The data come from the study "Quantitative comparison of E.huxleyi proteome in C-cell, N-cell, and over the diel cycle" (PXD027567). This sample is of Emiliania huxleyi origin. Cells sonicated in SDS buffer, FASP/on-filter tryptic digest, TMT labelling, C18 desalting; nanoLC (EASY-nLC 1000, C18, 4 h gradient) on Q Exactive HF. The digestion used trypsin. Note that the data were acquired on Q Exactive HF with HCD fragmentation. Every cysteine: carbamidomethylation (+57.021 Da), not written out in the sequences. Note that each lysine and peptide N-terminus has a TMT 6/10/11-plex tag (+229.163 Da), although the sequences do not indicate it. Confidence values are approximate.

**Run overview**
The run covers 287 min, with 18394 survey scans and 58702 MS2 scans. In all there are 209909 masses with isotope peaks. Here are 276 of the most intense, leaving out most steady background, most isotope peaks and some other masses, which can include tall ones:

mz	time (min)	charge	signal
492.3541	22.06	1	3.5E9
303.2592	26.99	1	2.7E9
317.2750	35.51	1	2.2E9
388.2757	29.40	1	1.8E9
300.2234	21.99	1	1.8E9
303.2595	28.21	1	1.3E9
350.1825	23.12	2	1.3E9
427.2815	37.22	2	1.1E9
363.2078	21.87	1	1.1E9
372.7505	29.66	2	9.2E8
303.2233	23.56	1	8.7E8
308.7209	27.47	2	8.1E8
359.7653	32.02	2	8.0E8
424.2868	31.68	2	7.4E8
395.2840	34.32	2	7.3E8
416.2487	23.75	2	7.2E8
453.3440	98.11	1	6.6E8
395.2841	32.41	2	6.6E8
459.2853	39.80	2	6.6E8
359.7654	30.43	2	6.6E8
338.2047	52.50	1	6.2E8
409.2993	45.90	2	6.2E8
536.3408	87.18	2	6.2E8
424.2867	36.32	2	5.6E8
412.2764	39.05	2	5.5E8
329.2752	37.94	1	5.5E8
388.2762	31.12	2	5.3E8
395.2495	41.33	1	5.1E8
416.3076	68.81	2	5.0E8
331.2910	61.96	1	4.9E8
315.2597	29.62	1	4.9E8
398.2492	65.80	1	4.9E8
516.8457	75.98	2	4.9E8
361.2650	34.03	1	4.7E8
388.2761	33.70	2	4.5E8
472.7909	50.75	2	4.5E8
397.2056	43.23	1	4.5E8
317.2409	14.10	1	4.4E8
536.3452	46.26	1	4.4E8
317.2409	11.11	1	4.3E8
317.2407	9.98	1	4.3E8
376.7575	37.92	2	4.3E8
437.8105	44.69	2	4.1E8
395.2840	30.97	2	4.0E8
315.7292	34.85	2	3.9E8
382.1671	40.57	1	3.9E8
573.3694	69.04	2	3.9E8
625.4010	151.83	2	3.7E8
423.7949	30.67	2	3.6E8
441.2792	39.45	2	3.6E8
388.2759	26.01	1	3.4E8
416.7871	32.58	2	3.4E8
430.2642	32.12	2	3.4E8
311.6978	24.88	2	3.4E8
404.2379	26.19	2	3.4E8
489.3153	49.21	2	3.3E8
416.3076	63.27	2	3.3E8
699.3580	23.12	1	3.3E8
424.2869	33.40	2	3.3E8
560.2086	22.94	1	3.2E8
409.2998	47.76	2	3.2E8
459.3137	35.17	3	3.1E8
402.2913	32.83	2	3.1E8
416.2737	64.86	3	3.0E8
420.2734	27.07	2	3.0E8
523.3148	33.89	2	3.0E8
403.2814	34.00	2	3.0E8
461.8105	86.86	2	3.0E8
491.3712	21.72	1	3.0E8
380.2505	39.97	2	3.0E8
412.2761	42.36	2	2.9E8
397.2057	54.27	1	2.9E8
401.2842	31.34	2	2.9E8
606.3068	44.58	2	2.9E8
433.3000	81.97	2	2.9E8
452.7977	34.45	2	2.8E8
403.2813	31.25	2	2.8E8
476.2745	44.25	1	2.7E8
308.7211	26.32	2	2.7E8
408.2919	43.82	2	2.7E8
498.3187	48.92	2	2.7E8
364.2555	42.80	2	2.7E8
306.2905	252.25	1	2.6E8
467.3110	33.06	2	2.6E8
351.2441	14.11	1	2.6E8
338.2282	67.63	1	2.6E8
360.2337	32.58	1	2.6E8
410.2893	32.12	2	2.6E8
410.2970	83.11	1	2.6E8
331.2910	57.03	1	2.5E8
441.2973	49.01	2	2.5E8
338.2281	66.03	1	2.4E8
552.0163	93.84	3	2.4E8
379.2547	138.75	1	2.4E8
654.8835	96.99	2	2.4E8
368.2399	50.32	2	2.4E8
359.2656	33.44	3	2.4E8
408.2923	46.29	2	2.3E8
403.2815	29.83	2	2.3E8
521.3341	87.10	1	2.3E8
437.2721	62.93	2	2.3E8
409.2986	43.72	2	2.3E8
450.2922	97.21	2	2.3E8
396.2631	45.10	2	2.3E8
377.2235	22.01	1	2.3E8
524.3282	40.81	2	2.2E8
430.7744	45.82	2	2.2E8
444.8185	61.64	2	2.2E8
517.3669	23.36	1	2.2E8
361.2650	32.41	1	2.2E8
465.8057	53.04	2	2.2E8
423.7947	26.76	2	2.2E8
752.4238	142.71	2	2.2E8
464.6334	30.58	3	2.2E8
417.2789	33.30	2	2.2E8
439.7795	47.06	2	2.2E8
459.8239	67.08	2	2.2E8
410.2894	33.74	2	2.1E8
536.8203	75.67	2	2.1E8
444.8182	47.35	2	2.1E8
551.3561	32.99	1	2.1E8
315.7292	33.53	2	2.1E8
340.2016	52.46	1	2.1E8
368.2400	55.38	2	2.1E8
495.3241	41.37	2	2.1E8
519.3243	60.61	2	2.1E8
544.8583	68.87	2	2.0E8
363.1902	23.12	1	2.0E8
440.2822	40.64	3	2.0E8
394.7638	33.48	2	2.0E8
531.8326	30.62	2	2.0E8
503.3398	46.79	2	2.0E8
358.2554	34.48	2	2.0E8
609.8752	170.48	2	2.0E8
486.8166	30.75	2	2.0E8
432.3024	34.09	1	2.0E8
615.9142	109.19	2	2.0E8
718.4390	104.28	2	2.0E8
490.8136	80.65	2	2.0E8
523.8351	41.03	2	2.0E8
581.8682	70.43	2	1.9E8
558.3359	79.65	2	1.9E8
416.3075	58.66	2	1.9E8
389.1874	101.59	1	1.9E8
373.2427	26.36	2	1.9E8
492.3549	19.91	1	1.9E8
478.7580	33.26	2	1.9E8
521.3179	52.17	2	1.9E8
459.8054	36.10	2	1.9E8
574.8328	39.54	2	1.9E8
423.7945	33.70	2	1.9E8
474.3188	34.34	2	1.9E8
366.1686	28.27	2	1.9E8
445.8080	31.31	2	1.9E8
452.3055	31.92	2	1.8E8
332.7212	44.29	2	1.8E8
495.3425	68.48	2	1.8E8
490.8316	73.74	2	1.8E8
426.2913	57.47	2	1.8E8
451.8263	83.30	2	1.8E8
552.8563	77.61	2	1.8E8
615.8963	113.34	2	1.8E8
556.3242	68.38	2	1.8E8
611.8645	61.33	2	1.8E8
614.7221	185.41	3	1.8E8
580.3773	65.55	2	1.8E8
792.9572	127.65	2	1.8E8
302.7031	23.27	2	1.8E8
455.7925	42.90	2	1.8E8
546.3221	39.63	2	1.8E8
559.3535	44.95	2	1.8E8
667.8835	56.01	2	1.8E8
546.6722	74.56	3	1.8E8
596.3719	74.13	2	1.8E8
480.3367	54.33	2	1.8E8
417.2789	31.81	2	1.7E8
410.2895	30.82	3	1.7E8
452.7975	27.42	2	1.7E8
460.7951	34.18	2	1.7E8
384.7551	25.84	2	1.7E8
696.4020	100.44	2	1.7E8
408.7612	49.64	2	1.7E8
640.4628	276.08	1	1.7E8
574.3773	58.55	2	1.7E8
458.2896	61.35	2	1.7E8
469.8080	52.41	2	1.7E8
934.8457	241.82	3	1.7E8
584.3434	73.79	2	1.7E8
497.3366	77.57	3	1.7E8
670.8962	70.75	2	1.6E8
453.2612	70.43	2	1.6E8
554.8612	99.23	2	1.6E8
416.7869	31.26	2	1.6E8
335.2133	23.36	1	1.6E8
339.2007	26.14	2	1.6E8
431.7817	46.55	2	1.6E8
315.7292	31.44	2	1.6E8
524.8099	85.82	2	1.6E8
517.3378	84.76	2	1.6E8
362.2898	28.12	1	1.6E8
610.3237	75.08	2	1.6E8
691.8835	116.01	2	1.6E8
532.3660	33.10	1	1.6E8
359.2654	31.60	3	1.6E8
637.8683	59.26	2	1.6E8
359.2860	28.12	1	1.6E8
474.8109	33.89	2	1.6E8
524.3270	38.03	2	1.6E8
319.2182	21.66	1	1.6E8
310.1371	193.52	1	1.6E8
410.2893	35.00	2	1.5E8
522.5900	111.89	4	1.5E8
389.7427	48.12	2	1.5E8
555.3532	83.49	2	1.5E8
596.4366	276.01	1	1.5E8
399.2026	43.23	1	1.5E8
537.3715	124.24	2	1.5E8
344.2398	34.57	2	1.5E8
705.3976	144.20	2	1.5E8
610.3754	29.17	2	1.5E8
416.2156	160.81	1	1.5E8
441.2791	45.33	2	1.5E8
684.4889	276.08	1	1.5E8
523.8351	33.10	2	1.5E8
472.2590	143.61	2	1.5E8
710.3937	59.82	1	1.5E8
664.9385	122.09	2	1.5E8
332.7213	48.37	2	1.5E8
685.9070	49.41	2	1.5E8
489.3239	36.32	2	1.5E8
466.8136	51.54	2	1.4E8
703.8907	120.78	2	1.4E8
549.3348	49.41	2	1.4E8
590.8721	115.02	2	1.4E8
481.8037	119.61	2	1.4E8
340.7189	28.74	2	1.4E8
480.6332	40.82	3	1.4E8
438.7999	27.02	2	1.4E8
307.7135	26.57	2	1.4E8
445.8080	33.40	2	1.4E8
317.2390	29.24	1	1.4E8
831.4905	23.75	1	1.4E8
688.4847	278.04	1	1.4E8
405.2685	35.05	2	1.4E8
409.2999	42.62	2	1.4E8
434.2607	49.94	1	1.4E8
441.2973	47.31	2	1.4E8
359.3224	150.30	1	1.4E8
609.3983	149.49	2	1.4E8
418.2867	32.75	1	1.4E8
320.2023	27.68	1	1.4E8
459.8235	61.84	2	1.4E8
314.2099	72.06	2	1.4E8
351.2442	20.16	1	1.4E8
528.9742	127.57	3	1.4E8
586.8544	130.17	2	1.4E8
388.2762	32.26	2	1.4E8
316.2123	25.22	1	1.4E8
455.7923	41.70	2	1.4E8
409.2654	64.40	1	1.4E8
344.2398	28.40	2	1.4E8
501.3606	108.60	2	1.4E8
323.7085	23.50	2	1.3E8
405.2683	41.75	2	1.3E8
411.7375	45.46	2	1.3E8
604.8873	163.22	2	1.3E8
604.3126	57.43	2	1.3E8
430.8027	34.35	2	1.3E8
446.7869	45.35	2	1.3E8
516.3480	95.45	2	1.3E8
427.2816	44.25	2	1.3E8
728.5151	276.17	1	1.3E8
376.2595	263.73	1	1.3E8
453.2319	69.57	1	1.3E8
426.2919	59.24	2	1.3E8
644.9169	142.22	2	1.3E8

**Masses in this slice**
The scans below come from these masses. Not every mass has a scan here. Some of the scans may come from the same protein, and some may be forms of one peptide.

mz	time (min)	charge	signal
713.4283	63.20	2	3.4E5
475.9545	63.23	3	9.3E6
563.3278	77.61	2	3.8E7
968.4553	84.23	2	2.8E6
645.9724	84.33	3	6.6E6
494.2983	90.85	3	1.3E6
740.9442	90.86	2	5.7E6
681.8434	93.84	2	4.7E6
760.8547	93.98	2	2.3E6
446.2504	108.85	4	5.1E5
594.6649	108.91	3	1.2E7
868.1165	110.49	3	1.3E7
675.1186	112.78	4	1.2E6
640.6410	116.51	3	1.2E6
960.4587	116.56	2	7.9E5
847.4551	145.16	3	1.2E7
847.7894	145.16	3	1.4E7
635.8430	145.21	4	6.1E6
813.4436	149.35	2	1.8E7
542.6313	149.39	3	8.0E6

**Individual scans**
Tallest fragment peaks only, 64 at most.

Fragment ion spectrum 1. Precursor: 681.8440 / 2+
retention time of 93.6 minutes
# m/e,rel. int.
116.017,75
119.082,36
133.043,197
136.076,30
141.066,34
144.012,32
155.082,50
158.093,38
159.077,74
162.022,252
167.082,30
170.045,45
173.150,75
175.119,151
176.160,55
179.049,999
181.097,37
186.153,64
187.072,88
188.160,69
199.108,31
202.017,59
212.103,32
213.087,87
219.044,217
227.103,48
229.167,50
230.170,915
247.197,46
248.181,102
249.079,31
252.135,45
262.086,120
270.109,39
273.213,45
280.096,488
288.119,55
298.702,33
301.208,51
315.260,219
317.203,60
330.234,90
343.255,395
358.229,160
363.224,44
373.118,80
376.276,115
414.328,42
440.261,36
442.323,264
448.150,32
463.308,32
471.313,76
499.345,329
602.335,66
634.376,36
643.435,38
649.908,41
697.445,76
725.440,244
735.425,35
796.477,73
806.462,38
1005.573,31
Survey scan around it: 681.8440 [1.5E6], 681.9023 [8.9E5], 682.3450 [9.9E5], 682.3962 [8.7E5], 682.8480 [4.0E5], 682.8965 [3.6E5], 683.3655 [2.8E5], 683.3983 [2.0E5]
Assigned peaks: y1 +C at 179.049; y2 +T at 280.096; b1 +I at 343.255; b2 +V at 442.323; b3 +G at 499.345; b5 +PE at 725.440; b6 +A at 796.477; y2-18 at 262.086; y4-18 at 448.150; a1 at 315.260; a2 at 414.328; a5 at 697.445; TG-18 internal at 141.066; GP internal at 155.082; TG internal at 159.077; GE internal at 187.072; PE-28 internal at 199.108; PE internal at 227.103; TGE-18 internal at 270.109; TGE internal at 288.119; C(cam) immonium at 133.043; whole tag at 230.170
Plausible peptides:
* IVGPEATGETC (99%)
Protein: ferredoxin--NADP(+) reductase (EMIHUDRAFT_432385, R1DUZ9)

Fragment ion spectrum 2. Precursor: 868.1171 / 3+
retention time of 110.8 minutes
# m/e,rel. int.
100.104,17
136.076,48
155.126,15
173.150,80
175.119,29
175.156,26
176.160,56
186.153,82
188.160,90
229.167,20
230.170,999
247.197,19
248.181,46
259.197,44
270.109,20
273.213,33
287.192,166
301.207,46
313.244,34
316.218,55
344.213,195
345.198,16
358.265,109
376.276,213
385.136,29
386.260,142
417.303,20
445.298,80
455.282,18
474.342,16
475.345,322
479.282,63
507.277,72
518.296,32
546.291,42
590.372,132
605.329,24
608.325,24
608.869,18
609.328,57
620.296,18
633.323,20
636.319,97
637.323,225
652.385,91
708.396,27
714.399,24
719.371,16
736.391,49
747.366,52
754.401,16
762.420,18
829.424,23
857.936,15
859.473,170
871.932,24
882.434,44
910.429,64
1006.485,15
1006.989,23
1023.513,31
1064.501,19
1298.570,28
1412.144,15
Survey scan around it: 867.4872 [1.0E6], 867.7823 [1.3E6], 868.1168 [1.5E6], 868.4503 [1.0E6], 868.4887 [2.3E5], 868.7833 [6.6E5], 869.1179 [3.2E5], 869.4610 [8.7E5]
Assigned peaks: y1 +K at 376.276; y2 +V at 475.345; y3 +D at 590.372; y5 +GD at 762.420; y6 +P at 859.473; y7(2+) +K at 608.869; y8(2+) +S at 652.385; b1 +G at 287.192; b2 +V at 386.260; b3 +C at 546.291; b4 +S at 633.323; b5 +N at 747.366; b6 +Y at 910.429; b7 +L at 1023.513; b9 +CD at 1298.570; b11(2+) +SK at 871.932; b14(2+) +PGD at 1006.485; a1 at 259.197; a2 at 358.265; a3 at 518.296; a4 at 605.329; a5 at 719.371; a6 at 882.434; PGD internal at 270.109; PGDD internal at 385.136; Y immonium at 136.076; whole tag at 230.170; b14(2+) 13C at 1006.989
Plausible peptides:
* GVCSNYLCDSKPGDDVK picked at isotope +1 (99%)
Protein: ferredoxin--NADP(+) reductase (EMIHUDRAFT_432385, R1DUZ9)

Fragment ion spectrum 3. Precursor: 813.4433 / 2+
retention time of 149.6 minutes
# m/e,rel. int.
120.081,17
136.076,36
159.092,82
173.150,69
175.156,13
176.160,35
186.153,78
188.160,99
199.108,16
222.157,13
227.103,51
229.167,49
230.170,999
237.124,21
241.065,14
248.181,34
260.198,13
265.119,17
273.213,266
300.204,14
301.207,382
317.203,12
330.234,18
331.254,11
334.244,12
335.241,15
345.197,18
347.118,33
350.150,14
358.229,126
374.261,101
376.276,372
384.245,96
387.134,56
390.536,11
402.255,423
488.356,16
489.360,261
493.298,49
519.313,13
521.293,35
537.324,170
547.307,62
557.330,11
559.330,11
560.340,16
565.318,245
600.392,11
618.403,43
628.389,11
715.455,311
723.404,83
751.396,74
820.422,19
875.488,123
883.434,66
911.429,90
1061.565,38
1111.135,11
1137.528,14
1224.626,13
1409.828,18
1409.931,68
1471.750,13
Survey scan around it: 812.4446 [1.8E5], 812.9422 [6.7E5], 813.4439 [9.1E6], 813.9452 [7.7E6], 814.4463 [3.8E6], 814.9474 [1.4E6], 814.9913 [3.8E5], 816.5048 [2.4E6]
Assigned peaks: y1 +K at 376.276; y2 +L at 489.360; y3 +E at 618.403; y4 +P at 715.455; y4(2+) at 358.229; y5 +C at 875.488; y6 +W at 1061.565; y7 +Y at 1224.626; b1 +A at 301.207; b2 +T at 402.255; b3 +Y at 565.318; b4 +W at 751.396; b5 +C at 911.429; b7 +PE at 1137.528; y3-18 at 600.392; b2-18 at 384.245; b3-18 at 547.307; a1 at 273.213; a2 at 374.261; a3 at 537.324; a4 at 723.404; a5 at 883.434; PE-28 internal at 199.108; PE internal at 227.103; TY-28 internal at 237.124; TY internal at 265.119; WC internal at 347.118; YW internal at 350.150; CPE internal at 387.134; Y immonium at 136.076; W immonium at 159.092; whole tag at 230.170
Plausible peptides:
* ATYWCPELK (99%)
Protein: ferredoxin--NADP(+) reductase (EMIHUDRAFT_432385, R1DUZ9)

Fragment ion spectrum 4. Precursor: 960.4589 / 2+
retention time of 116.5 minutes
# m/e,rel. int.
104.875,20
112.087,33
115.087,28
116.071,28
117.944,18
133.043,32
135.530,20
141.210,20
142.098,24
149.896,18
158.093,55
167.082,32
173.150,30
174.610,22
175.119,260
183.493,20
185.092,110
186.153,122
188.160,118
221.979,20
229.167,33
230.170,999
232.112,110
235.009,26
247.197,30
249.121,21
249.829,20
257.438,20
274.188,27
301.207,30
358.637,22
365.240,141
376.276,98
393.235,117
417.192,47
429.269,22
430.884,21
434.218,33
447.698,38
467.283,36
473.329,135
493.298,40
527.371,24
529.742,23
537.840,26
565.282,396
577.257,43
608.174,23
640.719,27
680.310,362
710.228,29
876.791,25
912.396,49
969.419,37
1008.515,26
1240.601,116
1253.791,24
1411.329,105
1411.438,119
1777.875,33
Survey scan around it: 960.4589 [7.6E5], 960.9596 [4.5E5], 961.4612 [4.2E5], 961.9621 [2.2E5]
Assigned peaks: y1 +R at 175.119; y2 +V at 274.188; y3 +C at 434.218; y9 at 1008.515; y11 +MT at 1240.601; b1 +Y at 393.235; b3 +GD at 565.282; b4 +D at 680.310; b6 +MT at 912.396; b7 +G at 969.419; y1-17 at 158.093; y3-17 at 417.192; a1 at 365.240; R-17 immonium at 112.087; C(cam) immonium at 133.043; whole tag at 230.170
Plausible peptides:
* YGDDMTGTTTTLCVR (99%)
Protein: ferredoxin--NADP(+) reductase (EMIHUDRAFT_432385, R1DUZ9)

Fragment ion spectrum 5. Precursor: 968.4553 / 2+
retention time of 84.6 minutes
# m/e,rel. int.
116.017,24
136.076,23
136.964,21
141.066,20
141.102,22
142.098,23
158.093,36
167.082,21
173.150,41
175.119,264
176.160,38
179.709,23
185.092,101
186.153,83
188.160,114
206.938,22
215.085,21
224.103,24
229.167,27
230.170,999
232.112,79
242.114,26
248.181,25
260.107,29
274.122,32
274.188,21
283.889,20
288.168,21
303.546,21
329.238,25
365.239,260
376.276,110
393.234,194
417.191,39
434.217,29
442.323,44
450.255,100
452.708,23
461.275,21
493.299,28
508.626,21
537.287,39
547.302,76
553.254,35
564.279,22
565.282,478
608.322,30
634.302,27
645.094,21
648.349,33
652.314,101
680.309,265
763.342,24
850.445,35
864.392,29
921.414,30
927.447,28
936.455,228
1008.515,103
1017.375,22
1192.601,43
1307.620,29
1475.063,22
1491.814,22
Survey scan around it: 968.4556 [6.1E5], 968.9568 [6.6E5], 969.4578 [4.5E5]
Relative to scan 4, this peptide measures about 15.99 Da heavier. Recurring here: that scan's b1, b3, b4, y1, y2, y3 and y9.
Assigned peaks: y1 +R at 175.119; y2 +V at 274.188; y3 +C at 434.217; y4 +L at 547.302; y5 +T at 648.349; y7 +TT at 850.445; y9 +GT at 1008.515; b1 +Y at 393.234; b2 +G at 450.255; b3 +D at 565.282; b4 +D at 680.309; y1-17 at 158.093; y3-17 at 417.191; y11-64 at 1192.601; y12-64 at 1307.620; y14-18(2+) at 763.342; b6-64 at 864.392; b7-64 at 921.414; a1 at 365.239; a3 at 537.287; a4 at 652.314; prec-64(2+) at 936.455; CV-28 internal at 232.112; CV internal at 260.107; LC internal at 274.122; Y immonium at 136.076; whole tag at 230.170
Plausible peptides:
* YGDDM(ox)TGTTTTLCVR (99%)
Protein: ferredoxin--NADP(+) reductase (EMIHUDRAFT_432385, R1DUZ9)

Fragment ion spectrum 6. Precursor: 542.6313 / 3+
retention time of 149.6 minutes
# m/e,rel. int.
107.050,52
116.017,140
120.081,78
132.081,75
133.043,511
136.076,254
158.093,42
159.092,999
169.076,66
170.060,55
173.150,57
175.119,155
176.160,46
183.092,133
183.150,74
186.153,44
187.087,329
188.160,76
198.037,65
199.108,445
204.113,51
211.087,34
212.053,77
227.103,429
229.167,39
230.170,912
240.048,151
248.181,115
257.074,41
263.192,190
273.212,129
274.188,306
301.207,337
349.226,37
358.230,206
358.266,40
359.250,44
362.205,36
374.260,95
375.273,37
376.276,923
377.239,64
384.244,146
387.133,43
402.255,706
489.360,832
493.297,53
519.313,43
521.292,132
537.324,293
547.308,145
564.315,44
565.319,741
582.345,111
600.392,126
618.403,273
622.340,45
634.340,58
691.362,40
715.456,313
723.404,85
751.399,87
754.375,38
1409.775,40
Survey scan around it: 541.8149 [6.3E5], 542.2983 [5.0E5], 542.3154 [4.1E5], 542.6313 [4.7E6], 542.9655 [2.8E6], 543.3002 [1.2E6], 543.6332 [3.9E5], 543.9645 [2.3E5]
The same neutral mass as scan 3, in a different charge state and at about the same time. Shared peaks include scan 3's b2, b3, b4, y1, y2, y3, y4 and y4(2+).
Assigned peaks: y1 +K at 376.276; y2 +L at 489.360; y3 +E at 618.403; y4 +P at 715.456; y4(2+) at 358.230; b1 +A at 301.207; b2 +T at 402.255; b3 +Y at 565.319; b4 +W at 751.399; y1-18 at 358.266; y1-17 at 359.250; y3-18 at 600.392; y4-18(2+) at 349.226; b2-18 at 384.244; b3-18 at 547.308; a1 at 273.212; a2 at 374.260; a3 at 537.324; a4 at 723.404; PE-28 internal at 199.108; PE internal at 227.103; CPE internal at 387.133; C(cam) immonium at 133.043; Y immonium at 136.076; W immonium at 159.092; whole tag at 230.170
Plausible peptides:
* ATYWCPELK (99%)
Protein: ferredoxin--NADP(+) reductase (EMIHUDRAFT_432385, R1DUZ9)

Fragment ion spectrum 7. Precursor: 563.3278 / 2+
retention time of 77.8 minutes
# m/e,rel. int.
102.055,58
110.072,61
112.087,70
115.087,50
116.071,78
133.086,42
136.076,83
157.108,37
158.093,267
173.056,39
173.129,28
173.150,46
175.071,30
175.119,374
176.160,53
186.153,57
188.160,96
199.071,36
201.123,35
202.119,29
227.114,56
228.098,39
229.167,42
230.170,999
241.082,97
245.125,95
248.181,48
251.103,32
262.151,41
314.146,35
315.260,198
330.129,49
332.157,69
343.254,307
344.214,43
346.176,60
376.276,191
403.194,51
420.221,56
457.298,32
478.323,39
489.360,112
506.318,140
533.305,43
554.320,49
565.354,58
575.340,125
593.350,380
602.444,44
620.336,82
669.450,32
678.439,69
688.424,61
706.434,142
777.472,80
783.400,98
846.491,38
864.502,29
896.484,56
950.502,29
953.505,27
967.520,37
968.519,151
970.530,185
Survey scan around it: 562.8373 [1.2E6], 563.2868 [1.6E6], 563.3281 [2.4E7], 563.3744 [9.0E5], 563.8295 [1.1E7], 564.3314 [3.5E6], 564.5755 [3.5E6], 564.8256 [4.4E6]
Assigned peaks: y1 +R at 175.119; y2 +S at 262.151; y4 +AS at 420.221; y5 +I at 533.305; y6 +S at 620.336; y7 +Y at 783.400; b1 +L at 343.254; b2 +Y at 506.318; b3 +S at 593.350; b4 +I at 706.434; b5 +A at 777.472; b6 +S at 864.502; y1-18 at 157.108; y1-17 at 158.093; y2-17 at 245.125; y3-17 at 332.157; y4-17 at 403.194; b3-18 at 575.340; b4-18 at 688.424; b6-18 at 846.491; a1 at 315.260; a2 at 478.323; a3 at 565.354; a4 at 678.439; prec-18(2+) at 554.320; SI-28 internal at 173.129; SS internal at 175.071; SI internal at 201.123; YS internal at 251.103; R-17 immonium at 112.087; Y immonium at 136.076; whole tag at 230.170
Plausible peptides:
* LYSIASSR (99%)
Protein: ferredoxin--NADP(+) reductase (EMIHUDRAFT_432385, R1DUZ9)

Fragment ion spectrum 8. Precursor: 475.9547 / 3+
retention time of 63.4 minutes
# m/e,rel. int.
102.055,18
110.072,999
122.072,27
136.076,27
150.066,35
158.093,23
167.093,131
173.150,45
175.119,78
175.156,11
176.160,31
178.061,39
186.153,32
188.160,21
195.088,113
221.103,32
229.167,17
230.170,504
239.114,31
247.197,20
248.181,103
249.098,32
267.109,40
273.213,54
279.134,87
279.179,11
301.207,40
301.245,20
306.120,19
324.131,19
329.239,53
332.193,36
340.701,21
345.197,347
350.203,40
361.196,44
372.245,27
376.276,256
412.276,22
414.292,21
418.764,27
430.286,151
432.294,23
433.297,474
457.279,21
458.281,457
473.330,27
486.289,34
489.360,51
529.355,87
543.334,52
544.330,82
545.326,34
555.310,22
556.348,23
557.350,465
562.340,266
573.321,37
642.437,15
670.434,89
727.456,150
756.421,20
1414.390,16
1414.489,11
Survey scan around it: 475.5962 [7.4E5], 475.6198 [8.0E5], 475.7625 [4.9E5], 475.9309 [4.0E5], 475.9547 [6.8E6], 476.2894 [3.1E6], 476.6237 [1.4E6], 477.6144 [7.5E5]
Assigned peaks: y1 +K at 376.276; y2 +G at 433.297; y3 +E at 562.340; y4(2+) +H at 350.203; y5 +G at 756.421; b1 +D at 345.197; b2 +I at 458.281; b3 +V at 557.350; b4 +I at 670.434; b5 +G at 727.456; y3-18 at 544.330; a2 at 430.286; a3 at 529.355; a4 at 642.437; GH-28 internal at 167.093; GH internal at 195.088; HE-28 internal at 239.114; HE-18 internal at 249.098; HE internal at 267.109; GHE-18 internal at 306.120; GHE internal at 324.131; E immonium at 102.055; H immonium at 110.072; whole tag at 230.170
Plausible peptides:
* DIVIGHEGK (99%)
Protein: ferredoxin--NADP(+) reductase (EMIHUDRAFT_432385, R1DUZ9)

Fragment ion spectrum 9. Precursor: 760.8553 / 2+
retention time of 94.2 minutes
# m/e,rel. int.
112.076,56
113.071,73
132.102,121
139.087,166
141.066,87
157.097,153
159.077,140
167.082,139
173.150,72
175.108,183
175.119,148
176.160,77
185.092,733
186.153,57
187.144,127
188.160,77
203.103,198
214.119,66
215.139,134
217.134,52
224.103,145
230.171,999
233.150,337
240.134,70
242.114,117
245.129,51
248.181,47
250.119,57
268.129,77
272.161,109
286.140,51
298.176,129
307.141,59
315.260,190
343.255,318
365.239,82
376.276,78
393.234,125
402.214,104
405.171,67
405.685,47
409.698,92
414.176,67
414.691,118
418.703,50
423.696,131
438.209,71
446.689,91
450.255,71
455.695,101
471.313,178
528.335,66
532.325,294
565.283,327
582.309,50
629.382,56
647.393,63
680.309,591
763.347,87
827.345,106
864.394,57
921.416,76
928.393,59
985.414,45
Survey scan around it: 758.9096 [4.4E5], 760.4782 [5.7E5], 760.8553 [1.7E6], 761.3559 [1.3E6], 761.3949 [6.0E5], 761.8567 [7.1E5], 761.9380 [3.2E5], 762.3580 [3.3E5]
Relative to scan 5, the neutral mass is about 415.20 Da lighter. Recurring here: that scan's b1, b2, b3 and b4. Shifted by that mass: that scan's y4 to 132.102 (y1 here), y5 to 233.150 (y2 here).
Assigned peaks: y1 +L at 132.102; y2 +T at 233.150; b1 +Y at 393.234; b2 +G at 450.255; b3 +D at 565.283; b4 +D at 680.309; b5 +M(ox) at 827.345; b6 +T at 928.393; b7 +G at 985.414; y2-18 at 215.139; b5-64 at 763.347; b6-64 at 864.394; b7-64 at 921.416; a1 at 365.239; whole tag at 230.171
Plausible peptides:
* YGDDM(ox)TGTTTTL (99%)
Protein: ferredoxin--NADP(+) reductase (EMIHUDRAFT_432385, R1DUZ9)

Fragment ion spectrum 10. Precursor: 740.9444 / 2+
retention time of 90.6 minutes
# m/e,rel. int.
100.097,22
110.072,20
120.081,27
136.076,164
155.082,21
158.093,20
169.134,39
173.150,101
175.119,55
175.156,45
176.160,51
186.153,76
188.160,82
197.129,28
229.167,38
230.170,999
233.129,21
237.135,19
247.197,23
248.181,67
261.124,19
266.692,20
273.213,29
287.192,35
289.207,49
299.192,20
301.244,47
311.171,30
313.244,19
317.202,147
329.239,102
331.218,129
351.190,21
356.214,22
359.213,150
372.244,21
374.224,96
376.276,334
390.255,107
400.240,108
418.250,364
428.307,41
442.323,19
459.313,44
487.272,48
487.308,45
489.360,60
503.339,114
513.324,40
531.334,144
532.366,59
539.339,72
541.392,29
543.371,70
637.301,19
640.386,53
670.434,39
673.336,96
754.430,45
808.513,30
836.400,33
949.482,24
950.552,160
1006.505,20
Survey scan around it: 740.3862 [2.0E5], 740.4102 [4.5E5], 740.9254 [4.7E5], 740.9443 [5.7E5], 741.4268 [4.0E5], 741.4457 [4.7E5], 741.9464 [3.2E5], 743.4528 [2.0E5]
Assigned peaks: y1 +K at 376.276; y2 +Y at 539.339; y3 +T at 640.386; y4 +N at 754.430; y6 +PV at 950.552; b1 +S at 317.202; b2 +T at 418.250; b3 +I at 531.334; b2-18 at 400.240; b3-18 at 513.324; a1 at 289.207; a2 at 390.255; a3 at 503.339; PVN internal at 311.171; Y immonium at 136.076; whole tag at 230.170
Plausible peptides:
* STIPVNTYK (99%)
Protein: ferredoxin--NADP(+) reductase (EMIHUDRAFT_432385, R1DUZ9)

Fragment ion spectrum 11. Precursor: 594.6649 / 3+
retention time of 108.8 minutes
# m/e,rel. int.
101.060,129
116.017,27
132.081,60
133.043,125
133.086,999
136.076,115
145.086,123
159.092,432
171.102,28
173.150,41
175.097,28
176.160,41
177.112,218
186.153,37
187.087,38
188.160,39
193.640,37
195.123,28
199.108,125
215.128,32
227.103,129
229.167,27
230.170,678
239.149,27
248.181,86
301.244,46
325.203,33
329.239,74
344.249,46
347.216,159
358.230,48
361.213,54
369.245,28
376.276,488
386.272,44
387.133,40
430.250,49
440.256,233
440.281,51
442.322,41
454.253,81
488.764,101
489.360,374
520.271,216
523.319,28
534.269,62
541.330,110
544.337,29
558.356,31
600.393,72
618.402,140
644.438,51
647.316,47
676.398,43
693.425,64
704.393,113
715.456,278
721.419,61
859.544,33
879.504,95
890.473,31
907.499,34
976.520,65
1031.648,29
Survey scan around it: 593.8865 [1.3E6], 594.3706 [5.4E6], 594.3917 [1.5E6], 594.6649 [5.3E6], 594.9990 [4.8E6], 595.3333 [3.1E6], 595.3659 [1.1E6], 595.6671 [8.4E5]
Compared with scan 6, this peptide measures about 156.10 Da heavier. Recurring here: scan 6's y1, y2, y3, y4 and y4(2+). Moved by the same mass: that scan's b2 to 558.356 (b3 here), b3 to 721.419 (b4 here), b4 to 907.499 (b5 here).
Assigned peaks: y1 +K at 376.276; y2 +L at 489.360; y3 +E at 618.402; y4 +P at 715.456; y4(2+) at 358.230; b1 +R at 386.272; b1(2+) at 193.640; b3 +AT at 558.356; b4 +Y at 721.419; b4(2+) at 361.213; b5 +W at 907.499; b5(2+) at 454.253; b6(2+) +C at 534.269; b8(2+) +PE at 647.316; y3-18 at 600.393; b2-17 at 440.281; b3-17 at 541.330; b4-17 at 704.393; b5-17 at 890.473; a4 at 693.425; a5 at 879.504; CPE internal at 387.133; C(cam) immonium at 133.043; Y immonium at 136.076; W immonium at 159.092; whole tag at 230.170
Plausible peptides:
* RATYWCPELK (99%)
Protein: ferredoxin--NADP(+) reductase (EMIHUDRAFT_432385, R1DUZ9)

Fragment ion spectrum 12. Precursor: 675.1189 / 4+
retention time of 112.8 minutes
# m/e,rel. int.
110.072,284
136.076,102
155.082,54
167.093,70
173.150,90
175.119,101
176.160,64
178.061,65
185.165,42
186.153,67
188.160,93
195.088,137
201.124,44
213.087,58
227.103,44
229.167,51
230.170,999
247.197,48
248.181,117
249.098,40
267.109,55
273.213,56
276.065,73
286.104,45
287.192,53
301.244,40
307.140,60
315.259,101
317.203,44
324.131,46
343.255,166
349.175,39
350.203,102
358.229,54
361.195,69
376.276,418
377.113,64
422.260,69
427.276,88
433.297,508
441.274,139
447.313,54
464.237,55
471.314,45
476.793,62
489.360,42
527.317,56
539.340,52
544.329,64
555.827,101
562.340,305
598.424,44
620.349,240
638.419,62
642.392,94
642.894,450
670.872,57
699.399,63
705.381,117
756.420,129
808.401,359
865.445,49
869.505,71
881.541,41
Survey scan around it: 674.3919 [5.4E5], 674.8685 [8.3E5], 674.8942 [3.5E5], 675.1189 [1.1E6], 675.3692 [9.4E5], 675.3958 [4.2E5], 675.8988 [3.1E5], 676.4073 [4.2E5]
Assigned peaks: y1 +K at 376.276; y2 +G at 433.297; y3 +E at 562.340; y4 +H at 699.399; y4(2+) at 350.203; y5 +G at 756.420; y6 +I at 869.505; b3 +RIV at 598.424; b6 +GPE at 881.541; b6(2+) at 441.274; b7(2+) +A at 476.793; b8(2+) +T at 527.317; b9(2+) +G at 555.827; b10(2+) +E at 620.349; b11(2+) +T at 670.872; b13(2+) +CD at 808.401; y3-18 at 544.329; b4-17 at 638.419; GP internal at 155.082; GH-28 internal at 167.093; GH internal at 195.088; PE internal at 227.103; HE-18 internal at 249.098; HE internal at 267.109; CD internal at 276.065; GHE internal at 324.131; TCD internal at 377.113; H immonium at 110.072; whole tag at 230.170
Plausible peptides:
* RIVGPEATGETCDIVIGHEGK picked at isotope +1 (99%)
Protein: ferredoxin--NADP(+) reductase (EMIHUDRAFT_432385, R1DUZ9)

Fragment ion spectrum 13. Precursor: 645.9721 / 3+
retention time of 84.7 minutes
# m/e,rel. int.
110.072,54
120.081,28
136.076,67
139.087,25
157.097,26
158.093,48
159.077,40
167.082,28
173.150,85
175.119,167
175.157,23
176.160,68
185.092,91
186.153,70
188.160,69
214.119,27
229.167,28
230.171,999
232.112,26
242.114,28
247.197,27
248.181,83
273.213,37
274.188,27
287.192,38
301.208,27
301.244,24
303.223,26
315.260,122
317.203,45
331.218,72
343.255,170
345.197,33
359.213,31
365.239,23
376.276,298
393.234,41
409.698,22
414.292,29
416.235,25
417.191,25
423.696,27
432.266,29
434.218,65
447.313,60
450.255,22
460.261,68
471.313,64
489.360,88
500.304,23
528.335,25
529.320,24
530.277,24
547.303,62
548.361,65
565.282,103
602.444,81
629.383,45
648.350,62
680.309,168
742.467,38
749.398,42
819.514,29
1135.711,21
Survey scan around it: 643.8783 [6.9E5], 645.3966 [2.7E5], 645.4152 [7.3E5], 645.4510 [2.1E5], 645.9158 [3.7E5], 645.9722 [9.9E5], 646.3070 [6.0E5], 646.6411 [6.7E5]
The same neutral mass as scan 5, in a different charge state and at about the same time. Shared peaks include that scan's b2, b3, b4, y1, y2, y3, y4 and y5.
Assigned peaks: y1 +R at 175.119; y2 +V at 274.188; y3 +C at 434.218; y4 +L at 547.303; y5 +T at 648.350; y6 +T at 749.398; b1 +Y at 393.234; b2 +G at 450.255; b3 +D at 565.282; b4 +D at 680.309; y1-17 at 158.093; y3-17 at 417.191; y4-17 at 530.277; a1 at 365.239; Y immonium at 136.076; whole tag at 230.171
Plausible peptides:
* YGDDM(ox)TGTTTTLCVR (99%)
Protein: ferredoxin--NADP(+) reductase (EMIHUDRAFT_432385, R1DUZ9)
Probable co-eluting peptide: LQGTLTAK/2 at m/z 645.41, with y1 at 376.276; y2 at 447.313; b2 at 471.313; b3 at 528.335; y3 at 548.361; b4 at 629.383; b5 at 742.467; y6 at 819.514

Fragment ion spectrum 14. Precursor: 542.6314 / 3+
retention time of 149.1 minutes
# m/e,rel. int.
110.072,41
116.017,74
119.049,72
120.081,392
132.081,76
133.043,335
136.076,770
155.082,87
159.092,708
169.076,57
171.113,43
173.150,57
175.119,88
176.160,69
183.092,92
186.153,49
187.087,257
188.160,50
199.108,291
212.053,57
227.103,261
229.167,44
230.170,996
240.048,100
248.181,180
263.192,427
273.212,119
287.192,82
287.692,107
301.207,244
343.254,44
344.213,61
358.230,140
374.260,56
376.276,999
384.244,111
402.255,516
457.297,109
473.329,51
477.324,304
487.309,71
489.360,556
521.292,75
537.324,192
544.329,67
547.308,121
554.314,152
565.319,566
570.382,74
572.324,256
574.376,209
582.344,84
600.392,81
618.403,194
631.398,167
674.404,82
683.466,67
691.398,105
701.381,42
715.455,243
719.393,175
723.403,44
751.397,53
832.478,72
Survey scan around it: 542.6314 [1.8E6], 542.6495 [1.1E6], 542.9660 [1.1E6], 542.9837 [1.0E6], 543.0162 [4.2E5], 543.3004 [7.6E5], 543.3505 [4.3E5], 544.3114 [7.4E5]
The same precursor as scan 6. Shared peaks include scan 6's b2, b3, b4, y1, y2, y3, y4 and y4(2+).
Assigned peaks: y1 +K at 376.276; y2 +L at 489.360; y3 +E at 618.403; y4 +P at 715.455; y4(2+) at 358.230; b1 +A at 301.207; b2 +T at 402.255; b3 +Y at 565.319; b4 +W at 751.397; y3-18 at 600.392; b2-18 at 384.244; b3-18 at 547.308; a1 at 273.212; a2 at 374.260; a3 at 537.324; a4 at 723.403; PE-28 internal at 199.108; PE internal at 227.103; C(cam) immonium at 133.043; Y immonium at 136.076; W immonium at 159.092; whole tag at 230.170
Plausible peptides:
* ATYWCPELK (99%)
Protein: ferredoxin--NADP(+) reductase (EMIHUDRAFT_432385, R1DUZ9)
Probable co-eluting peptide: GPTSFLYGPTK/3 at m/z 542.65, with y2 at 477.324; b4 at 572.324; y3 at 574.376; y4 at 631.398; b5 at 719.393; b6 at 832.478

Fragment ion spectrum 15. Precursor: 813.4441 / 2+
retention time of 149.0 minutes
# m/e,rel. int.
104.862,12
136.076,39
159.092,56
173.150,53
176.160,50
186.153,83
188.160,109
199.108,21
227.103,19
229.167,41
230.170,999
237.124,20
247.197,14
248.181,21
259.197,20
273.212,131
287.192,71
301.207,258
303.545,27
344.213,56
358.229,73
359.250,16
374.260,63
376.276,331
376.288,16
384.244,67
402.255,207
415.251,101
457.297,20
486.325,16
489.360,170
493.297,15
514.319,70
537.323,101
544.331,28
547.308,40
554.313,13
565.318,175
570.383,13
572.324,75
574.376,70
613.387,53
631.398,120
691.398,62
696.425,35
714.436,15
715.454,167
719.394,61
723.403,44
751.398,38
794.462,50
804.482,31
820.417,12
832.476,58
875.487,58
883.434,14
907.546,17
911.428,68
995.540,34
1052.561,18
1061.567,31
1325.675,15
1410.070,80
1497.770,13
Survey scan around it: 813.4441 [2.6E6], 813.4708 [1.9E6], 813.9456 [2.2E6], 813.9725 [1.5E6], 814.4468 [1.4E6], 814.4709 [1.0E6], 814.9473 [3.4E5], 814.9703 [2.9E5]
The same neutral mass as scan 14, in a different charge state and at about the same time. Recurring here: scan 14's b1, b2, b3, b4, y1, y2, y4 and y4(2+).
Assigned peaks: y1 +K at 376.276; y2 +L at 489.360; y4 +PE at 715.454; y4(2+) at 358.229; y5 +C at 875.487; y6 +W at 1061.567; y8 +TY at 1325.675; b1 +A at 301.207; b2 +T at 402.255; b3 +Y at 565.318; b4 +W at 751.398; b5 +C at 911.428; y1-17 at 359.250; b2-18 at 384.244; b3-18 at 547.308; a1 at 273.212; a2 at 374.260; a3 at 537.323; a4 at 723.403; a5 at 883.434; PE-28 internal at 199.108; PE internal at 227.103; Y immonium at 136.076; W immonium at 159.092; whole tag at 230.170
Plausible peptides:
* ATYWCPELK (99%)
Protein: ferredoxin--NADP(+) reductase (EMIHUDRAFT_432385, R1DUZ9)
Probable co-eluting peptide: GPTSFLYGPTK/2 at m/z 813.47, with b4 at 572.324; y3 at 574.376; y4 at 631.398; b5 at 719.394; y5 at 794.462; b6 at 832.476; y6 at 907.546; b7 at 995.540; b8 at 1052.561

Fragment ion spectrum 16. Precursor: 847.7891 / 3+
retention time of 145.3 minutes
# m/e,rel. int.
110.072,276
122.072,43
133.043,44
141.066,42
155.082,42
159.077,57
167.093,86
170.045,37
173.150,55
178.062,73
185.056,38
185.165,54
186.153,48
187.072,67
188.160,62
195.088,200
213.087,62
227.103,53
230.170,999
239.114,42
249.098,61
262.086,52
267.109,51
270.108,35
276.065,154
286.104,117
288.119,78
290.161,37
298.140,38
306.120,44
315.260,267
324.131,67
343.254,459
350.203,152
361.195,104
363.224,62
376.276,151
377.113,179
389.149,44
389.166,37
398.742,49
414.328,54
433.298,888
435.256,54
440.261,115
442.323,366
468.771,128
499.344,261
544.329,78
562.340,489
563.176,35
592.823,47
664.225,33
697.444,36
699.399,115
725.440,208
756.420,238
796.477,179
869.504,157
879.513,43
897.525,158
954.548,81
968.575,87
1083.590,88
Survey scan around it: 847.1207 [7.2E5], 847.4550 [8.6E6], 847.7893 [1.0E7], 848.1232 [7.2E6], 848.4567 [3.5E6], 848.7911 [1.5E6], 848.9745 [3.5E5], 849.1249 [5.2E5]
Assigned peaks: y1 +K at 376.276; y2 +G at 433.298; y3 +E at 562.340; y4 +H at 699.399; y4(2+) at 350.203; y5 +G at 756.420; y6 +I at 869.504; y6(2+) at 435.256; y7 +V at 968.575; b1 +I at 343.254; b2 +V at 442.323; b3 +G at 499.344; b5 +PE at 725.440; b6 +A at 796.477; b7 +T at 897.525; b8 +G at 954.548; b9 +E at 1083.590; y3-18 at 544.329; b7-18 at 879.513; a1 at 315.260; a2 at 414.328; a5 at 697.444; TG-18 internal at 141.066; GP internal at 155.082; TG internal at 159.077; GH-28 internal at 167.093; GE internal at 187.072; GH internal at 195.088; PE internal at 227.103; HE-28 internal at 239.114; HE-18 internal at 249.098; TC internal at 262.086; HE internal at 267.109; TGE-18 internal at 270.108; CD internal at 276.065; TGE internal at 288.119; PEA internal at 298.140; GHE-18 internal at 306.120; GHE internal at 324.131; TCD internal at 377.113; CDI internal at 389.149; TGET internal at 389.166; H immonium at 110.072; C(cam) immonium at 133.043; whole tag at 230.170
Plausible peptides:
* IVGPEATGETCDIVIGHEGK picked at isotope +1 (99%)
Protein: ferredoxin--NADP(+) reductase (EMIHUDRAFT_432385, R1DUZ9)

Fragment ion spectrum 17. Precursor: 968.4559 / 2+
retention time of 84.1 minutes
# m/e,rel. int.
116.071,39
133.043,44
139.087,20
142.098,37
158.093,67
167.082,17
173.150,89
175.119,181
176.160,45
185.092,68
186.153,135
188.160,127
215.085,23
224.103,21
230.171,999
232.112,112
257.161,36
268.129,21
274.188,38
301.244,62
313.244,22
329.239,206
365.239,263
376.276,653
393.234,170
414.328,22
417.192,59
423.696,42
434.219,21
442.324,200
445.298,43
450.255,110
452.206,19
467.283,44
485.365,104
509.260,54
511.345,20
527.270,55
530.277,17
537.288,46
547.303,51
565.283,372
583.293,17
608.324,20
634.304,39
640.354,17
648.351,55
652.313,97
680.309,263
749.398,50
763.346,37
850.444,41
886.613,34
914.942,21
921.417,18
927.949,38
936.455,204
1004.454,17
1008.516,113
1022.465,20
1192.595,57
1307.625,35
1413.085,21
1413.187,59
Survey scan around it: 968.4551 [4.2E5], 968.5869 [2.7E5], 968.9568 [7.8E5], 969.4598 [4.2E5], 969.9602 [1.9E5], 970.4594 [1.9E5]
The same precursor as scan 5. Recurring here: that scan's b4, y1, y2, y3, y4, y5, y7 and y9.
Assigned peaks: y1 +R at 175.119; y2 +V at 274.188; y3 +C at 434.219; y4 +L at 547.303; y5 +T at 648.351; y6 +T at 749.398; y7 +T at 850.444; y9 +GT at 1008.516; b1 +Y at 393.234; b2 +G at 450.255; b3 +D at 565.283; b4 +D at 680.309; y1-17 at 158.093; y2-17 at 257.161; y3-17 at 417.192; y4-17 at 530.277; y11-64 at 1192.595; y12-64 at 1307.625; b5-64 at 763.346; b7-64 at 921.417; b8-64 at 1022.465; a1 at 365.239; a3 at 537.288; a4 at 652.313; prec-64(2+) at 936.455; C(cam) immonium at 133.043; whole tag at 230.171
Plausible peptides:
* YGDDM(ox)TGTTTTLCVR (99%)
Protein: ferredoxin--NADP(+) reductase (EMIHUDRAFT_432385, R1DUZ9)

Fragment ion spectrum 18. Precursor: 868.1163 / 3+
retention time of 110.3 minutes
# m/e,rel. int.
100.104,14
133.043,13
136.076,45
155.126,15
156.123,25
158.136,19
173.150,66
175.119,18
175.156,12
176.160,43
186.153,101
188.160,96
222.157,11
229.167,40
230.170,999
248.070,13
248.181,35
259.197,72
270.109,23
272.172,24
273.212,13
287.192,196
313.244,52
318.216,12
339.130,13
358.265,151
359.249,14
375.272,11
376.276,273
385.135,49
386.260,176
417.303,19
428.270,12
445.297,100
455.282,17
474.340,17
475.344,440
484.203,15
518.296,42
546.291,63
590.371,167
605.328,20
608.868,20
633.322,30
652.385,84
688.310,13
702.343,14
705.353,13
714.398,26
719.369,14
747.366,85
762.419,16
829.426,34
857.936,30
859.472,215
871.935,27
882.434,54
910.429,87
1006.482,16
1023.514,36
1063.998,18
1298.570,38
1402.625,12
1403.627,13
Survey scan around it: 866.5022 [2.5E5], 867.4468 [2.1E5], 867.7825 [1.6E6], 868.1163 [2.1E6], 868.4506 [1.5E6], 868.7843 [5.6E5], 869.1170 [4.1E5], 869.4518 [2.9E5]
Assigned peaks: y1 +K at 376.276; y2 +V at 475.344; y3 +D at 590.371; y5 +GD at 762.419; y6 +P at 859.472; y7(2+) +K at 608.868; y8(2+) +S at 652.385; b1 +G at 287.192; b2 +V at 386.260; b3 +C at 546.291; b4 +S at 633.322; b5 +N at 747.366; b6 +Y at 910.429; b7 +L at 1023.514; b9 +CD at 1298.570; b11(2+) +SK at 871.935; b14(2+) +PGD at 1006.482; b15(2+) +D at 1063.998; y1-17 at 359.249; a1 at 259.197; a2 at 358.265; a3 at 518.296; a4 at 605.328; a5 at 719.369; a6 at 882.434; CS internal at 248.070; PGD internal at 270.109; PGDD internal at 385.135; SK-28 internal at 417.303; SK internal at 445.297; PGDDV internal at 484.203; C(cam) immonium at 133.043; Y immonium at 136.076; whole tag at 230.170
Plausible peptides:
* GVCSNYLCDSKPGDDVK picked at isotope +1 (99%)
Protein: ferredoxin--NADP(+) reductase (EMIHUDRAFT_432385, R1DUZ9)

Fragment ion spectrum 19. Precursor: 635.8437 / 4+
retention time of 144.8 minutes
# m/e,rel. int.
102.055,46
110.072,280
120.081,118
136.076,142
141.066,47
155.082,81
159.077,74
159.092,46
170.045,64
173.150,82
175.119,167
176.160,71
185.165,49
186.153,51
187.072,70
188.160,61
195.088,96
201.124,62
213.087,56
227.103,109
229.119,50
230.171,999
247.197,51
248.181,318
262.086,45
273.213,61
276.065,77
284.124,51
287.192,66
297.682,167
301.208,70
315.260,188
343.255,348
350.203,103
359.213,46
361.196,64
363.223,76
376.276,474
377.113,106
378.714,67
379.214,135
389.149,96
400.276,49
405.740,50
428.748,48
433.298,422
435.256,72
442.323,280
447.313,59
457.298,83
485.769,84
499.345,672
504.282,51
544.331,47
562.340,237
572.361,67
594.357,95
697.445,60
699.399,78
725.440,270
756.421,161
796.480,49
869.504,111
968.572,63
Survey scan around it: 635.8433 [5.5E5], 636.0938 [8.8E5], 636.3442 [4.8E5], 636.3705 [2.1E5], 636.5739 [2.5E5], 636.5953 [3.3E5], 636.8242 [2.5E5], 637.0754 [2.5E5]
Against scan 8, this peptide measures about 1114.50 Da heavier. Shared peaks include that scan's y1, y2, y3, y4(2+) and y5.
Assigned peaks: y1 +K at 376.276; y2 +G at 433.298; y3 +E at 562.340; y4 +H at 699.399; y4(2+) at 350.203; y5 +G at 756.421; y5(2+) at 378.714; y6 +I at 869.504; y6(2+) at 435.256; y7 +V at 968.572; b1 +I at 343.255; b2 +V at 442.323; b3 +G at 499.345; b5 +PE at 725.440; b6 +A at 796.480; y3-18 at 544.331; a1 at 315.260; a5 at 697.445; TG-18 internal at 141.066; GP internal at 155.082; TG internal at 159.077; GE internal at 187.072; GH internal at 195.088; DI-28 internal at 201.124; PE internal at 227.103; DI internal at 229.119; TC internal at 262.086; CD internal at 276.065; GPE internal at 284.124; TCD internal at 377.113; CDI internal at 389.149; E immonium at 102.055; H immonium at 110.072; whole tag at 230.171
Plausible peptides:
* IVGPEATGETCDIVIGHEGK (99%)
Protein: ferredoxin--NADP(+) reductase (EMIHUDRAFT_432385, R1DUZ9)

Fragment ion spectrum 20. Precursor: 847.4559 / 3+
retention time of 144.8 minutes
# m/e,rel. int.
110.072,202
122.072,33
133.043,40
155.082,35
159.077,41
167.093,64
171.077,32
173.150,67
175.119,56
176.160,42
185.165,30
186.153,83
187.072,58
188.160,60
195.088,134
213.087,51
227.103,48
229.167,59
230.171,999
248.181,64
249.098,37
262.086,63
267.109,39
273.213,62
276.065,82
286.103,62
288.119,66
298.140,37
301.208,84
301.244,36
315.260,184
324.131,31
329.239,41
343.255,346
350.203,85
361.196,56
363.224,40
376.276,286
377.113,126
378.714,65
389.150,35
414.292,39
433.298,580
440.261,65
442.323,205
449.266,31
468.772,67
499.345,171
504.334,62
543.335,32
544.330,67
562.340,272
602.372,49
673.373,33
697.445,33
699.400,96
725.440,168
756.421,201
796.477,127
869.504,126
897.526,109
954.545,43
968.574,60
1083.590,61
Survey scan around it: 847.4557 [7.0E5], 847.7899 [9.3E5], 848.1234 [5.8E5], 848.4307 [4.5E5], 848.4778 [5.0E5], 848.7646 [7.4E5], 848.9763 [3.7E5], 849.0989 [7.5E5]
The same neutral mass as scan 19, in a different charge state and at about the same time. Shared peaks include scan 19's y2, y3, y4, y4(2+), y5, y5(2+), y6 and y7.
Assigned peaks: y1 +K at 376.276; y2 +G at 433.298; y3 +E at 562.340; y4 +H at 699.400; y4(2+) at 350.203; y5 +G at 756.421; y5(2+) at 378.714; y6 +I at 869.504; y7 +V at 968.574; b1 +I at 343.255; b2 +V at 442.323; b3 +G at 499.345; b5 +PE at 725.440; b6 +A at 796.477; b7 +T at 897.526; b8 +G at 954.545; b9 +E at 1083.590; y3-18 at 544.330; a1 at 315.260; a5 at 697.445; GP internal at 155.082; TG internal at 159.077; GH-28 internal at 167.093; GE internal at 187.072; GH internal at 195.088; PE internal at 227.103; HE-18 internal at 249.098; TC internal at 262.086; HE internal at 267.109; CD internal at 276.065; TGE internal at 288.119; PEA internal at 298.140; GHE internal at 324.131; TCD internal at 377.113; CDI internal at 389.150; H immonium at 110.072; C(cam) immonium at 133.043; whole tag at 230.171
Plausible peptides:
* IVGPEATGETCDIVIGHEGK (99%)
Protein: ferredoxin--NADP(+) reductase (EMIHUDRAFT_432385, R1DUZ9)

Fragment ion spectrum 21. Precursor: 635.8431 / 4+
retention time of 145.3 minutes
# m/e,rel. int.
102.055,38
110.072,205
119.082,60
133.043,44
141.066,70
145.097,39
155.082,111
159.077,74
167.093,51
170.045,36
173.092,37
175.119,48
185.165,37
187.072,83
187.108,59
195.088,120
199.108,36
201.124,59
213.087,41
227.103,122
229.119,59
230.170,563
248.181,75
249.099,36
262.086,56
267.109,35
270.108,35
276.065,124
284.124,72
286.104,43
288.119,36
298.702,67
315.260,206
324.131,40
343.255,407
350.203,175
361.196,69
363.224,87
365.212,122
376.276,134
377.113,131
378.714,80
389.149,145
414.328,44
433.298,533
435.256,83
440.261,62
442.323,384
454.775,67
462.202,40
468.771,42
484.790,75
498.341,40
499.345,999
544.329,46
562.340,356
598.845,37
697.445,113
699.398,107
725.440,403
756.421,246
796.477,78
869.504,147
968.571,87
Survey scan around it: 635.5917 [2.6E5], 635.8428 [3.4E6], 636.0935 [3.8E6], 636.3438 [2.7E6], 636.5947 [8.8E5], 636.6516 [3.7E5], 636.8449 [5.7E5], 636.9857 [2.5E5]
The same precursor as scan 19. The peaks in common include scan 19's y3, y4, y4(2+), y5, y5(2+), y6, y6(2+) and y7.
Assigned peaks: y1 +K at 376.276; y2 +G at 433.298; y3 +E at 562.340; y4 +H at 699.398; y4(2+) at 350.203; y5 +G at 756.421; y5(2+) at 378.714; y6 +I at 869.504; y6(2+) at 435.256; y7 +V at 968.571; y7(2+) at 484.790; y9(2+) +DI at 598.845; b1 +I at 343.255; b2 +V at 442.323; b3 +G at 499.345; b5 +PE at 725.440; b6 +A at 796.477; y3-18 at 544.329; a1 at 315.260; a2 at 414.328; a5 at 697.445; TG-18 internal at 141.066; AT-28 internal at 145.097; GP internal at 155.082; TG internal at 159.077; GH-28 internal at 167.093; AT internal at 173.092; GE internal at 187.072; GH internal at 195.088; PE-28 internal at 199.108; DI-28 internal at 201.124; PE internal at 227.103; DI internal at 229.119; HE-18 internal at 249.099; TC internal at 262.086; HE internal at 267.109; TGE-18 internal at 270.108; CD internal at 276.065; GPE internal at 284.124; TGE internal at 288.119; GHE internal at 324.131; TCD internal at 377.113; CDI internal at 389.149; E immonium at 102.055; H immonium at 110.072; C(cam) immonium at 133.043; whole tag at 230.170
Plausible peptides:
* IVGPEATGETCDIVIGHEGK (99%)
Protein: ferredoxin--NADP(+) reductase (EMIHUDRAFT_432385, R1DUZ9)

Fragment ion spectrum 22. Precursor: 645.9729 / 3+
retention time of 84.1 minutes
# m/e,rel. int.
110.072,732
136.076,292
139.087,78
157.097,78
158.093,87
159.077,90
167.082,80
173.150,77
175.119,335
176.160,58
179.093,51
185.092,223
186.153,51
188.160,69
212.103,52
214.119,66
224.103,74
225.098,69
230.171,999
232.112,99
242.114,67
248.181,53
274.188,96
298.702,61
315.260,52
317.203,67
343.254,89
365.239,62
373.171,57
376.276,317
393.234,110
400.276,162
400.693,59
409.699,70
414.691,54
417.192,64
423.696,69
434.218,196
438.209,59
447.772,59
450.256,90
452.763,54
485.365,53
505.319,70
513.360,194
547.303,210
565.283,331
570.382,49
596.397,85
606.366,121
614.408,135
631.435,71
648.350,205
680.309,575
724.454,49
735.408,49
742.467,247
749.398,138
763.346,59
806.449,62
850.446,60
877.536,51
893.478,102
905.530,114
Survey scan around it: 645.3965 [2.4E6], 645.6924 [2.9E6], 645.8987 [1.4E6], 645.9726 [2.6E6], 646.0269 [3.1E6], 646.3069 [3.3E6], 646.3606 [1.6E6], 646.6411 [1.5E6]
Same neutral mass as scan 17, at another charge and at about the same time. Recurring here: that scan's b4, y1, y2, y3, y4, y5, y6 and y7.
Assigned peaks: y1 +R at 175.119; y2 +V at 274.188; y3 +C at 434.218; y4 +L at 547.303; y5 +T at 648.350; y6 +T at 749.398; y7 +T at 850.446; b1 +Y at 393.234; b2 +G at 450.256; b3 +D at 565.283; b4 +D at 680.309; y1-17 at 158.093; y3-17 at 417.192; b5-64 at 763.346; a1 at 365.239; Y immonium at 136.076; whole tag at 230.171
Plausible peptides:
* YGDDM(ox)TGTTTTLCVR (99%)
Protein: ferredoxin--NADP(+) reductase (EMIHUDRAFT_432385, R1DUZ9)
Probable co-eluting peptide: LGLTQYHSAETEK/3 at m/z 645.69, with y1 at 376.276; b2 at 400.276; y2 at 505.319; b3 at 513.360; y3 at 606.366; b4 at 614.408; y4 at 735.408; b5 at 742.467; y5 at 806.449; y6 at 893.478; b6 at 905.530

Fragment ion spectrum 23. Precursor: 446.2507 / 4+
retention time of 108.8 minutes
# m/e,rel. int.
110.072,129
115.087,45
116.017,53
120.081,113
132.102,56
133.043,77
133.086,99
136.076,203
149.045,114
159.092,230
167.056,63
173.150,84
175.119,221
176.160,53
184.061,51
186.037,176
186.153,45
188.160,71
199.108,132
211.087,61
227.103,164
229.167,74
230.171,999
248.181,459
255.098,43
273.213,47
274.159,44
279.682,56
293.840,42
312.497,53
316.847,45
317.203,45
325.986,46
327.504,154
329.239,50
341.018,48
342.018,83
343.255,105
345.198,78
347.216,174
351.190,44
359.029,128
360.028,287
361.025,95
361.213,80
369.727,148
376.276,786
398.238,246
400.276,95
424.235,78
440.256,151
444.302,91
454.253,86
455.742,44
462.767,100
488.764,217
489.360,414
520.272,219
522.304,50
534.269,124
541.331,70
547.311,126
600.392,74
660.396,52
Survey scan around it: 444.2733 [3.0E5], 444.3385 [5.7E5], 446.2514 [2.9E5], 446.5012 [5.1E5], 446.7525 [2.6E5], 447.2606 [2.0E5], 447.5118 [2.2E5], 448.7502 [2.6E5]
Same neutral mass as scan 11, in a different charge state and at about the same time. Shared peaks include scan 11's b4(2+), b5(2+), b6(2+), y1 and y2.
Assigned peaks: y1 +K at 376.276; y2 +L at 489.360; b3(2+) +RAT at 279.682; b4(2+) +Y at 361.213; b5(2+) +W at 454.253; b6(2+) +C at 534.269; y3-18 at 600.392; b3-17 at 541.331; C(cam) immonium at 133.043; Y immonium at 136.076; W immonium at 159.092; whole tag at 230.171
Plausible peptides:
* RATYWCPELK (99%)
Protein: ferredoxin--NADP(+) reductase (EMIHUDRAFT_432385, R1DUZ9)

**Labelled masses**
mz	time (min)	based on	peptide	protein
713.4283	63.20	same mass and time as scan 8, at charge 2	DIVIGHEGK	ferredoxin--NADP(+) reductase (R1DUZ9)
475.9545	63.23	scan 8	DIVIGHEGK	ferredoxin--NADP(+) reductase (R1DUZ9)
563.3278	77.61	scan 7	LYSIASSR	ferredoxin--NADP(+) reductase (R1DUZ9)
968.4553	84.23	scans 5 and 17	YGDDM(ox)TGTTTTLCVR	ferredoxin--NADP(+) reductase (R1DUZ9)
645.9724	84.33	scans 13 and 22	YGDDM(ox)TGTTTTLCVR	ferredoxin--NADP(+) reductase (R1DUZ9)
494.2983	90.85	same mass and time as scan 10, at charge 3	STIPVNTYK	ferredoxin--NADP(+) reductase (R1DUZ9)
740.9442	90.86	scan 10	STIPVNTYK	ferredoxin--NADP(+) reductase (R1DUZ9)
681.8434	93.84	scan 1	IVGPEATGETC	ferredoxin--NADP(+) reductase (R1DUZ9)
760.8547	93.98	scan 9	YGDDM(ox)TGTTTTL	ferredoxin--NADP(+) reductase (R1DUZ9)
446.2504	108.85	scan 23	RATYWCPELK	ferredoxin--NADP(+) reductase (R1DUZ9)
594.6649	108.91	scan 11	RATYWCPELK	ferredoxin--NADP(+) reductase (R1DUZ9)
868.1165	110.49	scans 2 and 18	GVCSNYLCDSKPGDDVK picked at isotope +1	ferredoxin--NADP(+) reductase (R1DUZ9)
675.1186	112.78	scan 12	RIVGPEATGETCDIVIGHEGK picked at isotope +1	ferredoxin--NADP(+) reductase (R1DUZ9)
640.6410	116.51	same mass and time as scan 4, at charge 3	YGDDMTGTTTTLCVR	ferredoxin--NADP(+) reductase (R1DUZ9)
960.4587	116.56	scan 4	YGDDMTGTTTTLCVR	ferredoxin--NADP(+) reductase (R1DUZ9)
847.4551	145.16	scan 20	IVGPEATGETCDIVIGHEGK	ferredoxin--NADP(+) reductase (R1DUZ9)
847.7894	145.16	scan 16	IVGPEATGETCDIVIGHEGK picked at isotope +1	ferredoxin--NADP(+) reductase (R1DUZ9)
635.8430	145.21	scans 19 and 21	IVGPEATGETCDIVIGHEGK	ferredoxin--NADP(+) reductase (R1DUZ9)
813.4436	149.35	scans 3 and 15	ATYWCPELK	ferredoxin--NADP(+) reductase (R1DUZ9)
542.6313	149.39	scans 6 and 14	ATYWCPELK	ferredoxin--NADP(+) reductase (R1DUZ9)

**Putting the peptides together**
- Scans 1, 2, 3, 4, 5, 6, 7, 8, 9, 10, 11, 12, 13, 14, 15, 16, 17, 18, 19, 20, 21, 22 and 23: 11 peptides of ferredoxin--NADP(+) reductase (EMIHUDRAFT_432385, R1DUZ9). These scans cover residues 54-62, 76-96, 124-156 and 164-180 of its 352 residues.